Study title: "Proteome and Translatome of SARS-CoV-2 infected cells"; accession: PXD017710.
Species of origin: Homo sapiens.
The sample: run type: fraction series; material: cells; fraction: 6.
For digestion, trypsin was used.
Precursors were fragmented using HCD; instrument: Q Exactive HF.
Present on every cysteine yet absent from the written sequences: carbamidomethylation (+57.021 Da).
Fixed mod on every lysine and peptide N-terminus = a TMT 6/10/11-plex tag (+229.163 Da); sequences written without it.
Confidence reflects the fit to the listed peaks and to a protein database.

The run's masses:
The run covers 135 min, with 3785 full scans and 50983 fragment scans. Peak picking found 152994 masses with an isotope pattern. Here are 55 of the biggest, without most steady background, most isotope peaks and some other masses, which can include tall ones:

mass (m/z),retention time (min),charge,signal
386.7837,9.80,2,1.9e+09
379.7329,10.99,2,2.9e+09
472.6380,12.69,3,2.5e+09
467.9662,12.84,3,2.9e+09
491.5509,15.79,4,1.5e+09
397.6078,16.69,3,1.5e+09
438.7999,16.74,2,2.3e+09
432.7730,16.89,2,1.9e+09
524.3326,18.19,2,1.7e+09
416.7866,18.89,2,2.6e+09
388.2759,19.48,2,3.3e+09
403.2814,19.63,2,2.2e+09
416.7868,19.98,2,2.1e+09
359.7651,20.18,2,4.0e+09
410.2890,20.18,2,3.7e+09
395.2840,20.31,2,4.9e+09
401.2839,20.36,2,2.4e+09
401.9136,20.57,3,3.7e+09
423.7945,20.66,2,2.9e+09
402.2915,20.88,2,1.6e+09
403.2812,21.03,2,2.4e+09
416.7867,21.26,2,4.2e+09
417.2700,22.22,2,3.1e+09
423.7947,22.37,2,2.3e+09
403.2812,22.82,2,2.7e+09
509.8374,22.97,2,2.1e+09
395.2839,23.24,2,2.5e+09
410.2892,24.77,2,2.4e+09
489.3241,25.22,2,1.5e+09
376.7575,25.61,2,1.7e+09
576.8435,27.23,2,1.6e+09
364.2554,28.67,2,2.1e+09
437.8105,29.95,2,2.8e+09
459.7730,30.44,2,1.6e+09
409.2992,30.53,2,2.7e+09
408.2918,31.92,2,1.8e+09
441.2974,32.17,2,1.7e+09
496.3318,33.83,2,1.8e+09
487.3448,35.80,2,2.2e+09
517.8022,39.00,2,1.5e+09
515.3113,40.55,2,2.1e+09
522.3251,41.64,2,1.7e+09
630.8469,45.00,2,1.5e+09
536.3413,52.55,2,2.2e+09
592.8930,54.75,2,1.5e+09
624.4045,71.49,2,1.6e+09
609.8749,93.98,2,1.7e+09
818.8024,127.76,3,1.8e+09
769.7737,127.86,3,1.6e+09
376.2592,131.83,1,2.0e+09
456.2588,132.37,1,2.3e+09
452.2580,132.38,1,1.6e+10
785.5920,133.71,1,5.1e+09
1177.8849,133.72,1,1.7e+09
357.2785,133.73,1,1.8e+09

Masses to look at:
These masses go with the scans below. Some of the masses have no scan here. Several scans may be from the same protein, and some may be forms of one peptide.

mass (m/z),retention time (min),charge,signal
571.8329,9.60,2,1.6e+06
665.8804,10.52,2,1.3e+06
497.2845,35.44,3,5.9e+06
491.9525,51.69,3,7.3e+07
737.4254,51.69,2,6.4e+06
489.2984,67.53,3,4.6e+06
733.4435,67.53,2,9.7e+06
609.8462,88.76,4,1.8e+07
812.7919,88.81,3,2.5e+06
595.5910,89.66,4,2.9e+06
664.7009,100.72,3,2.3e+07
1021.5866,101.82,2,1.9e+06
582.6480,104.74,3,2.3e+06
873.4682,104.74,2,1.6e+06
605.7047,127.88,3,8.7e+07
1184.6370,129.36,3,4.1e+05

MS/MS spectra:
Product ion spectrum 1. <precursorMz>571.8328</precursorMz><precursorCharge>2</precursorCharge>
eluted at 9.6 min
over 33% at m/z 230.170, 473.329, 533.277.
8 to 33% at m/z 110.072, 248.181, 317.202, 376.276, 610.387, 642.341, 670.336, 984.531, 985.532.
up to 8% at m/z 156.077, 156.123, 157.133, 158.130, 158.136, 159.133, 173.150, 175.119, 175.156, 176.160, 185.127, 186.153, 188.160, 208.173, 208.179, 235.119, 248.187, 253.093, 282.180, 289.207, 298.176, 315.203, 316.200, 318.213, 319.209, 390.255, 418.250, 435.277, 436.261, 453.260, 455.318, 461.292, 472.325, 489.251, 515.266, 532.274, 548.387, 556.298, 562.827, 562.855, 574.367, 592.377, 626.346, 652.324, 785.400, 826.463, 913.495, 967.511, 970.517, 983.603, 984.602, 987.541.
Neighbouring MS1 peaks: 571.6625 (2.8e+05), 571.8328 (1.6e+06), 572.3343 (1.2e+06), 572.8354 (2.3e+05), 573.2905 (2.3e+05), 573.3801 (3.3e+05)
Fragment matches: no assignments
Candidate: no confident match

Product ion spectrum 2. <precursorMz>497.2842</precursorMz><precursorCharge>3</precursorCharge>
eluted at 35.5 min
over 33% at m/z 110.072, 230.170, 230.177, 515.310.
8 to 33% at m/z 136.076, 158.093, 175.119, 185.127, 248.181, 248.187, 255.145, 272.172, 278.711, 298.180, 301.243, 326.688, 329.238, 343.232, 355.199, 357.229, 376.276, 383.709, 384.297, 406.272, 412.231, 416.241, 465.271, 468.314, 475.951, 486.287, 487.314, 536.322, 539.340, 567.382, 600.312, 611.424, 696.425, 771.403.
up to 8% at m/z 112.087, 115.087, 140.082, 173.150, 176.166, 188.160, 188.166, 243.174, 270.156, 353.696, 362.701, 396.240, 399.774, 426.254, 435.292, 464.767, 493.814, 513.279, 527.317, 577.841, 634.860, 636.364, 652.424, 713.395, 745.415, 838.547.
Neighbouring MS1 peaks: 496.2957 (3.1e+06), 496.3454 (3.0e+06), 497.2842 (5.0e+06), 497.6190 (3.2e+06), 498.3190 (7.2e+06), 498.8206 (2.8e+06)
Fragment matches: 175.119 y1, 272.172 y2, 329.238 b1, 243.174 b2^2+, 357.229 b4^2+, 536.322 b8^2+, 158.093 y1-NH3, 255.145 y2-NH3, 412.231 y4-CH4SO, 513.279 y5-CH4SO, 600.312 y6-CH4SO, 713.395 y7-CH4SO, 468.314 b2-NH3, 567.382 b3-NH3, 696.425 b4-NH3, 527.317 b8-H2O^2+, 301.243 a1, 475.951 precursor-CH4SO^3+, 112.087 immonium R-NH3, 230.170 cleaved tag
Candidate: VRVELSTGM(ox)PR
Posterior probability: 99%
Protein: Serine/arginine-rich splicing factor 7 (SRSF7, Q16629)

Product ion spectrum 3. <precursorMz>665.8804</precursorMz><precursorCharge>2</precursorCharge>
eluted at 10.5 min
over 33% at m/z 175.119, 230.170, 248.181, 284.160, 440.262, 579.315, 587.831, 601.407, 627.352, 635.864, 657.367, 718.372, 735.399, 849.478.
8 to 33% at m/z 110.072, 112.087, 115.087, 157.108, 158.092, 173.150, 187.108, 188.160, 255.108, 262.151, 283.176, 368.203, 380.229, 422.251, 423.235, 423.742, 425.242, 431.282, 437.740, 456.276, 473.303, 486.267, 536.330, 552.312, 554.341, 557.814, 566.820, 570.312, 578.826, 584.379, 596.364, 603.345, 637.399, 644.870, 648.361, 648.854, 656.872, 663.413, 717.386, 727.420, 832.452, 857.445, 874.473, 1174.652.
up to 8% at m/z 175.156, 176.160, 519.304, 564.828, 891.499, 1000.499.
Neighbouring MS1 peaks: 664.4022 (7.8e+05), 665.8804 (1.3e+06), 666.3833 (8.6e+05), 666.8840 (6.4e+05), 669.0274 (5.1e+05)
Fragment matches: 175.119 y1, 440.262 y4, 596.364 y5, 473.303 b2, 735.399 b4, 368.203 b4^2+, 891.499 b5, 578.826 b8^2+, 157.108 y1-H2O, 158.092 y1-NH3, 422.251 y4-H2O, 423.235 y4-NH3, 456.276 b2-NH3, 603.345 b3-NH3, 717.386 b4-H2O, 718.372 b4-NH3, 874.473 b5-NH3, 437.740 b5-NH3^2+, 486.267 b6-NH3^2+, 570.312 b8-NH3^2+, 656.872 precursor-H2O^2+, 657.367 precursor-NH3^2+, 112.087 immonium R-NH3, 230.170 cleaved tag
Candidate: SRFDRPPAR
Posterior probability: 95%
Protein: Serine/arginine-rich splicing factor 7 (SRSF7, Q16629)

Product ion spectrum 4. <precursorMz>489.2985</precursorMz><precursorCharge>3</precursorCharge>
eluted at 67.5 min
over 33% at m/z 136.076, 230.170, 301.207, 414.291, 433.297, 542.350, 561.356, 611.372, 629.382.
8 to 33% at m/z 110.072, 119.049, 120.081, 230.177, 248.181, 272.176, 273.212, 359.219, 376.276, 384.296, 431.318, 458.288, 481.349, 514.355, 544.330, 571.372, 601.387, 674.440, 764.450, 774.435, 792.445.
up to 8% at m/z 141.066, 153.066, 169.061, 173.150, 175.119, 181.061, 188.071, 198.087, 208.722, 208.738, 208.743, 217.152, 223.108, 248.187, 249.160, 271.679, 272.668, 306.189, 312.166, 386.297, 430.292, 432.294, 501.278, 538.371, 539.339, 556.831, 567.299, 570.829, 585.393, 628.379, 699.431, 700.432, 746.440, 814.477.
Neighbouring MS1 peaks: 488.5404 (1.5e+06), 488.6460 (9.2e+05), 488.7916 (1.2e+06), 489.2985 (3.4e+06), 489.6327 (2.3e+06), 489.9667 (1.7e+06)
Fragment matches: 376.276 y1, 433.297 y2, 217.152 y2^2+, 561.356 y3, 674.440 y4, 301.207 b1, 414.291 b2, 542.350 b3, 629.382 b4, 792.445 b5, 544.330 y3-NH3, 272.668 y3-NH3^2+, 611.372 b4-H2O, 774.435 b5-H2O, 273.212 a1, 386.297 a2, 514.355 a3, 601.387 a4, 764.450 a5, 136.076 immonium Y, 230.170 cleaved tag
Candidate: ALQSYIQGK
Posterior probability: 99%
Protein: Peroxisomal membrane protein 4 (PXMP4, Q9Y6I8)

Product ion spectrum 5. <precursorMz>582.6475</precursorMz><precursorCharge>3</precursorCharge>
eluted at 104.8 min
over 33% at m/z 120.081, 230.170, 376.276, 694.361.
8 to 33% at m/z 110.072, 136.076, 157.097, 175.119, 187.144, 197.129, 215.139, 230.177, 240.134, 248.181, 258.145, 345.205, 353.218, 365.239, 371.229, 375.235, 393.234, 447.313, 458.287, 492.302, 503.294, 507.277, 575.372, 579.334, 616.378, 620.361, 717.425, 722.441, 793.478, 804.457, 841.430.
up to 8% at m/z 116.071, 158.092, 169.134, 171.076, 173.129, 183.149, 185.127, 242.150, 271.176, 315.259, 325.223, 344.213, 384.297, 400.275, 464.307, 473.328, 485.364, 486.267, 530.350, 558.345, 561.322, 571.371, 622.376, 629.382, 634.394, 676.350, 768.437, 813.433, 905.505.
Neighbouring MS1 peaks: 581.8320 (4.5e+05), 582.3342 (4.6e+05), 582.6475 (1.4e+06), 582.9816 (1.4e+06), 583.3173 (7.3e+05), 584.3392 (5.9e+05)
Fragment matches: 175.119 y1, 375.235 y3, 503.294 y4, 616.378 y5, 717.425 y6, 804.457 y7, 905.505 y8, 393.234 b1, 492.302 b2, 579.334 b3, 694.361 b4, 841.430 b5, 158.092 y1-NH3, 271.176 y2-NH3, 486.267 y4-NH3, 561.322 b3-H2O, 676.350 b4-H2O, 365.239 a1, 464.307 a2, 813.433 a5, 187.144 int. TL-CO, 197.129 int. TL-H2O, 215.139 int. TL, 242.150 int. LQ, 120.081 immonium F, 136.076 immonium Y, 230.170 cleaved tag
Candidate: YVSDFTSTLQSIR
Posterior probability: 99%
Protein: Conserved oligomeric Golgi complex subunit 7 (COG7, P83436)

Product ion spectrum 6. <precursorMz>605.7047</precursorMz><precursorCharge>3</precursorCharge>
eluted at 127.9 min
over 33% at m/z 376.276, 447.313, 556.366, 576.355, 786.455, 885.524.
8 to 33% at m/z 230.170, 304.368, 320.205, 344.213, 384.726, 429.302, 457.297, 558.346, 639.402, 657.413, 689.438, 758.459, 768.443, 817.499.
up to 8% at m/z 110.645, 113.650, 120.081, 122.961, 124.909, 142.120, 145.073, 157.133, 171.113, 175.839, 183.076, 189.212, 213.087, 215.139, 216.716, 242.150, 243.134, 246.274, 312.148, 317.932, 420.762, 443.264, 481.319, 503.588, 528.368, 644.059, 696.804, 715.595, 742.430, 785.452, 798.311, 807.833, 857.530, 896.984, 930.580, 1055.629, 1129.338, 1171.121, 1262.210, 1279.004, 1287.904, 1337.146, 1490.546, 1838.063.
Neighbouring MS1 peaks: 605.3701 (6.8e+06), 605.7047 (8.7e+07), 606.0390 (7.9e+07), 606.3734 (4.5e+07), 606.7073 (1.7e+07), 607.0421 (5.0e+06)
Fragment matches: 376.276 y1, 447.313 y2, 576.355 y3, 689.438 y4, 817.499 y6, 930.580 y7, 344.213 b1, 457.297 b2, 556.366 b3, 657.413 b4, 786.455 b5, 885.524 b6, 1055.629 b8, 558.346 y3-H2O, 639.402 b4-H2O, 768.443 b5-H2O, 429.302 a2, 528.368 a3, 758.459 a5, 857.530 a6, 171.113 int. LG, 215.139 int. LE-CO, 242.150 int. LGA, 243.134 int. LE, 230.170 cleaved tag
Candidate: NLVTEVLGALEAK
Posterior probability: 99%
Protein: Receptor expression-enhancing protein 6 (REEP6, Q96HR9)

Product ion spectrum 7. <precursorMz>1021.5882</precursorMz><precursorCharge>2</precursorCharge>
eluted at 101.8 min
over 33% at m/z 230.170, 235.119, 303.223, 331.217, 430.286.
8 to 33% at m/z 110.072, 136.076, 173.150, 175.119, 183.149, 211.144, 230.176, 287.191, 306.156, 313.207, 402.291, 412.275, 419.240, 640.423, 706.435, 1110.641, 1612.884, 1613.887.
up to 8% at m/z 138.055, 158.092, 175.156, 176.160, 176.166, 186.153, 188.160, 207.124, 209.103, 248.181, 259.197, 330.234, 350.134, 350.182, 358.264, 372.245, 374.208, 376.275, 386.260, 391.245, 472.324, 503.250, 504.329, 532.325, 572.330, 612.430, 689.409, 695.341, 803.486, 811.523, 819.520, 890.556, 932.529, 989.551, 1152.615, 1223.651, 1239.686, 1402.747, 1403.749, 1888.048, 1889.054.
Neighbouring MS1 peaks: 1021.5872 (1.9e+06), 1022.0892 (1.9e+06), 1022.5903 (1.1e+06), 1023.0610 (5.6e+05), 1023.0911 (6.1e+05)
Fragment matches: 175.119 y1, 472.324 y4, 706.435 y6, 819.520 y7, 890.556 y8, 1110.641 y10, 1239.686 y11, 1402.747 y12, 1612.884 y14, 331.217 b1, 430.286 b2, 640.423 b4, 803.486 b5, 932.529 b6, 989.551 b7, 1152.615 b8, 1223.651 b9, 158.092 y1-NH3, 689.409 y6-NH3, 412.275 b2-H2O, 303.223 a1, 402.291 a2, 612.430 a4, 183.149 int. PI-CO, 207.124 int. PH-CO, 209.103 int. HA, 211.144 int. PI, 235.119 int. PH, 306.156 int. PHA, 350.134 int. YEG, 374.208 int. PIY, 419.240 int. ALPH, 503.250 int. PIYE, 532.325 int. PHAIL, 110.072 immonium H, 136.076 immonium Y, 230.170 cleaved tag, 1403.749 y12 isotope, 1613.887 y14 isotope
Candidate: TVPIYEGYALPHAILR
Posterior probability: 99%
Protein: Actin, cytoplasmic 1 (ACTB, P60709) (or a close relative)

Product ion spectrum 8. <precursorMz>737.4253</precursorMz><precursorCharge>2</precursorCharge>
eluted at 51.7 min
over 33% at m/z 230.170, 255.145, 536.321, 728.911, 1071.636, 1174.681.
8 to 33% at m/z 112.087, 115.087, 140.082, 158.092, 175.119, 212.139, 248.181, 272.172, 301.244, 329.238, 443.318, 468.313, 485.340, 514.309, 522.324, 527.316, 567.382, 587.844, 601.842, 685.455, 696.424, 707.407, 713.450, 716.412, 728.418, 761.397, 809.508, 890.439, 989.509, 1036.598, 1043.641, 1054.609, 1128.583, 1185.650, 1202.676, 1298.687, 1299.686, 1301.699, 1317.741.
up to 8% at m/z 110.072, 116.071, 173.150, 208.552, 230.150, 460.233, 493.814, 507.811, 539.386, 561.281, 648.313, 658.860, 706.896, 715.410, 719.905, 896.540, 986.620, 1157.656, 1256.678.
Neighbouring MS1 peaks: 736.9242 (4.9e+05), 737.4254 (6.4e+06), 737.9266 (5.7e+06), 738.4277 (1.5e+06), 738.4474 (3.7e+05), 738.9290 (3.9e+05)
Against scan 2, this peptide measures about 15.99 Da lighter. The peaks in common include scan 2's b1, b8^2+, y1 and y2.
Fragment matches: 175.119 y1, 272.172 y2, 460.233 y4, 561.281 y5, 648.313 y6, 761.397 y7, 890.439 y8, 989.509 y9, 329.238 b1, 485.340 b2, 713.450 b4, 507.811 b7^2+, 1071.636 b8, 536.321 b8^2+, 1202.676 b9, 601.842 b9^2+, 158.092 y1-NH3, 255.145 y2-NH3, 1128.583 y10-NH3, 468.313 b2-NH3, 567.382 b3-NH3, 696.424 b4-NH3, 809.508 b5-NH3, 896.540 b6-NH3, 1054.609 b8-NH3, 527.316 b8-H2O^2+, 1185.650 b9-NH3, 301.244 a1, 685.455 a4, 1043.641 a8, 1174.681 a9, 728.418 precursor-H2O^2+, 728.911 precursor-NH3^2+, 112.087 immonium R-NH3, 230.170 cleaved tag
Candidate: VRVELSTGMPR
Posterior probability: 99%
Protein: Serine/arginine-rich splicing factor 7 (SRSF7, Q16629)

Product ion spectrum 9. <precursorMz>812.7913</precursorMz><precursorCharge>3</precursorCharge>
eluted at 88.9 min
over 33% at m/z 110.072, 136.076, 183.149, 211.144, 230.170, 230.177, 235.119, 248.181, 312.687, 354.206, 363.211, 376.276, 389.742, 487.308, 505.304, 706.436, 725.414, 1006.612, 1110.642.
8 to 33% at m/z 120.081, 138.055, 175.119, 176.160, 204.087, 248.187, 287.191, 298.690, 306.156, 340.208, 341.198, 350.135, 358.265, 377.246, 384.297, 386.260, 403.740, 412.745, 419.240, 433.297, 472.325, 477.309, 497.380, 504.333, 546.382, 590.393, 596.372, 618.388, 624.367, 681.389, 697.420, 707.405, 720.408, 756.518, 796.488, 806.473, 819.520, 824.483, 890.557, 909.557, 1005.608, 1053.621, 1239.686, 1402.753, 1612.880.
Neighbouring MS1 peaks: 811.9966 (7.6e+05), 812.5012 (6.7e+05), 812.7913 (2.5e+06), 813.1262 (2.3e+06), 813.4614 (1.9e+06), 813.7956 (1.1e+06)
Against scan 7, the neutral mass is about 394.19 Da heavier. Shared peaks include scan 7's y4, y6, y7, y8, y10, y11, y12 and y14. Shifted by that mass: that scan's b1 to 725.414 (b5 here), b2 to 824.483 (b6 here).
Fragment matches: 175.119 y1, 472.325 y4, 706.436 y6, 819.520 y7, 890.557 y8, 1053.621 y9, 1110.642 y10, 1239.686 y11, 1402.753 y12, 1612.880 y14, 287.191 b1, 386.260 b2, 487.308 b3, 624.367 b4, 312.687 b4^2+, 725.414 b5, 363.211 b5^2+, 824.483 b6, 412.745 b6^2+, 707.405 b5-H2O, 354.206 b5-H2O^2+, 806.473 b6-H2O, 403.740 b6-H2O^2+, 358.265 a2, 596.372 a4, 697.420 a5, 796.488 a6, 183.149 int. PI-CO, 211.144 int. PI, 235.119 int. PH, 306.156 int. PHA, 350.135 int. YEG, 419.240 int. ALPH, 110.072 immonium H, 136.076 immonium Y, 230.170 cleaved tag
Candidate: GVTHTVPIYEGYALPHAILR
Posterior probability: 99%
Protein: Actin, cytoplasmic 1 (ACTB, P60709) (or a close relative)

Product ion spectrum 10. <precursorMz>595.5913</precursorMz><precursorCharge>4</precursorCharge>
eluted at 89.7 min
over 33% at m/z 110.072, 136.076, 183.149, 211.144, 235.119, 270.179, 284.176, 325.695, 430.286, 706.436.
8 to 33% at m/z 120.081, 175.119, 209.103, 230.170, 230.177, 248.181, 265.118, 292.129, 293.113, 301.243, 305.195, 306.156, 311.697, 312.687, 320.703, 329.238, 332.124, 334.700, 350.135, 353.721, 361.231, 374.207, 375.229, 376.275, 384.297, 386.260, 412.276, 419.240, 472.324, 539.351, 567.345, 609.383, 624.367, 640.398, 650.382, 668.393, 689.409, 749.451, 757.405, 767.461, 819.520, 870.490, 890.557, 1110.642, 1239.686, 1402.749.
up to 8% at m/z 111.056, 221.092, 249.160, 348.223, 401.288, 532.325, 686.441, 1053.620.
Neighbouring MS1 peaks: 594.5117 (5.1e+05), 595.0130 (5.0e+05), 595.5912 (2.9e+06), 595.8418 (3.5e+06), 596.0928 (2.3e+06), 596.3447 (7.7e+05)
Against scan 9, the neutral mass is about 57.02 Da lighter. Shared peaks include scan 9's y4, y6, y7, y8, y9, y10, y11 and y12. Shifted by that mass, divided by the ion's charge: that scan's b2 to 329.238 (b1 here), b3 to 430.286 (b2 here), b4 to 567.345 (b3 here), b4^2+ to 284.176 (b3^2+ here), b5 to 668.393 (b4 here).
Fragment matches: 175.119 y1, 401.288 y3, 472.324 y4, 609.383 y5, 305.195 y5^2+, 706.436 y6, 353.721 y6^2+, 819.520 y7, 890.557 y8, 1053.620 y9, 1110.642 y10, 1239.686 y11, 1402.749 y12, 329.238 b1, 430.286 b2, 567.345 b3, 284.176 b3^2+, 668.393 b4, 334.700 b4^2+, 767.461 b5, 689.409 y6-NH3, 412.276 b2-H2O, 650.382 b4-H2O, 325.695 b4-H2O^2+, 749.451 b5-H2O, 375.229 b5-H2O^2+, 301.243 a1, 539.351 a3, 640.398 a4, 183.149 int. PI-CO, 209.103 int. HA, 211.144 int. PI, 221.092 int. GY, 235.119 int. PH, 265.118 int. YE-CO, 292.129 int. GYA, 293.113 int. YE, 306.156 int. PHA, 332.124 int. YEG-H2O, 350.135 int. YEG, 374.207 int. PIY, 419.240 int. ALPH, 532.325 int. PHAIL, 110.072 immonium H, 136.076 immonium Y, 230.170 cleaved tag
Candidate: VTHTVPIYEGYALPHAILR
Posterior probability: 99%
Protein: Actin, cytoplasmic 1 (ACTB, P60709) (or a close relative)

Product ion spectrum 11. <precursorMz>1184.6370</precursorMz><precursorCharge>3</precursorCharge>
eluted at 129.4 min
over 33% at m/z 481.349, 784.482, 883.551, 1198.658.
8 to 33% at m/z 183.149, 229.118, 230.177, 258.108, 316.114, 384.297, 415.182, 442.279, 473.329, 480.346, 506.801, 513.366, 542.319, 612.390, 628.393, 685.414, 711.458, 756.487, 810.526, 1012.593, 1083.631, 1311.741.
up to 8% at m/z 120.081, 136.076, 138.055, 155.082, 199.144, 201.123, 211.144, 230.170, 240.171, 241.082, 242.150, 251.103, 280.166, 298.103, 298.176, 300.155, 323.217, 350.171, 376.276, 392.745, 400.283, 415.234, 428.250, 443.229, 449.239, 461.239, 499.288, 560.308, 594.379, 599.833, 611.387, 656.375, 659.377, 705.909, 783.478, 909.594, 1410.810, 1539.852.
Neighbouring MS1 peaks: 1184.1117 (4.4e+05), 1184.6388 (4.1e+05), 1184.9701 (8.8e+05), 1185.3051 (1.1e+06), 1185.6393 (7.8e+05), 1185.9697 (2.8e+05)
Fragment matches: no assignments
Candidate: no peptide assigned

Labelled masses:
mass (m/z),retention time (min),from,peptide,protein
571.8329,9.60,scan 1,unlabelled,-
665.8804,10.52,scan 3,SRFDRPPAR,SRSF7
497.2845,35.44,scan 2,VRVELSTGM(ox)PR,SRSF7
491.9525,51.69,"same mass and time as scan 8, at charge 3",VRVELSTGMPR,SRSF7
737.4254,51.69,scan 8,VRVELSTGMPR,SRSF7
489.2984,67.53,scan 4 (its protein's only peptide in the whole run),ALQSYIQGK,PXMP4 (rests on one peptide)
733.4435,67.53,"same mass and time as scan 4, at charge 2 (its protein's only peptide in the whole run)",ALQSYIQGK,PXMP4 (rests on one peptide)
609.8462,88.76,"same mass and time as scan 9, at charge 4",GVTHTVPIYEGYALPHAILR,ACTB (or a close relative)
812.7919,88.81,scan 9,GVTHTVPIYEGYALPHAILR,ACTB (or a close relative)
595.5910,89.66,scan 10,VTHTVPIYEGYALPHAILR,ACTB (or a close relative)
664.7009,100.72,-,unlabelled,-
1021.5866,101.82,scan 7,TVPIYEGYALPHAILR,ACTB (or a close relative)
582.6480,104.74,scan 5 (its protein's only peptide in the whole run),YVSDFTSTLQSIR,COG7 (rests on one peptide)
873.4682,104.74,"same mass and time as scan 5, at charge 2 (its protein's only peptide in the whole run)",YVSDFTSTLQSIR,COG7 (rests on one peptide)
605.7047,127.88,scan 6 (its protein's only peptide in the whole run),NLVTEVLGALEAK,REEP6 (rests on one peptide)
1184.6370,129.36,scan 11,unlabelled,-

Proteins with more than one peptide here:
- Scans 2, 3 and 8: 2 peptides of Serine/arginine-rich splicing factor 7 (SRSF7, Q16629). These scans cover residues 77-87 and 89-97 of its 238 residues.
- Scans 7, 9 and 10: 3 peptides of Actin, cytoplasmic 1 (ACTB, P60709). These scans cover residues 158-177 of its 375 residues. Each could also come from a close relative.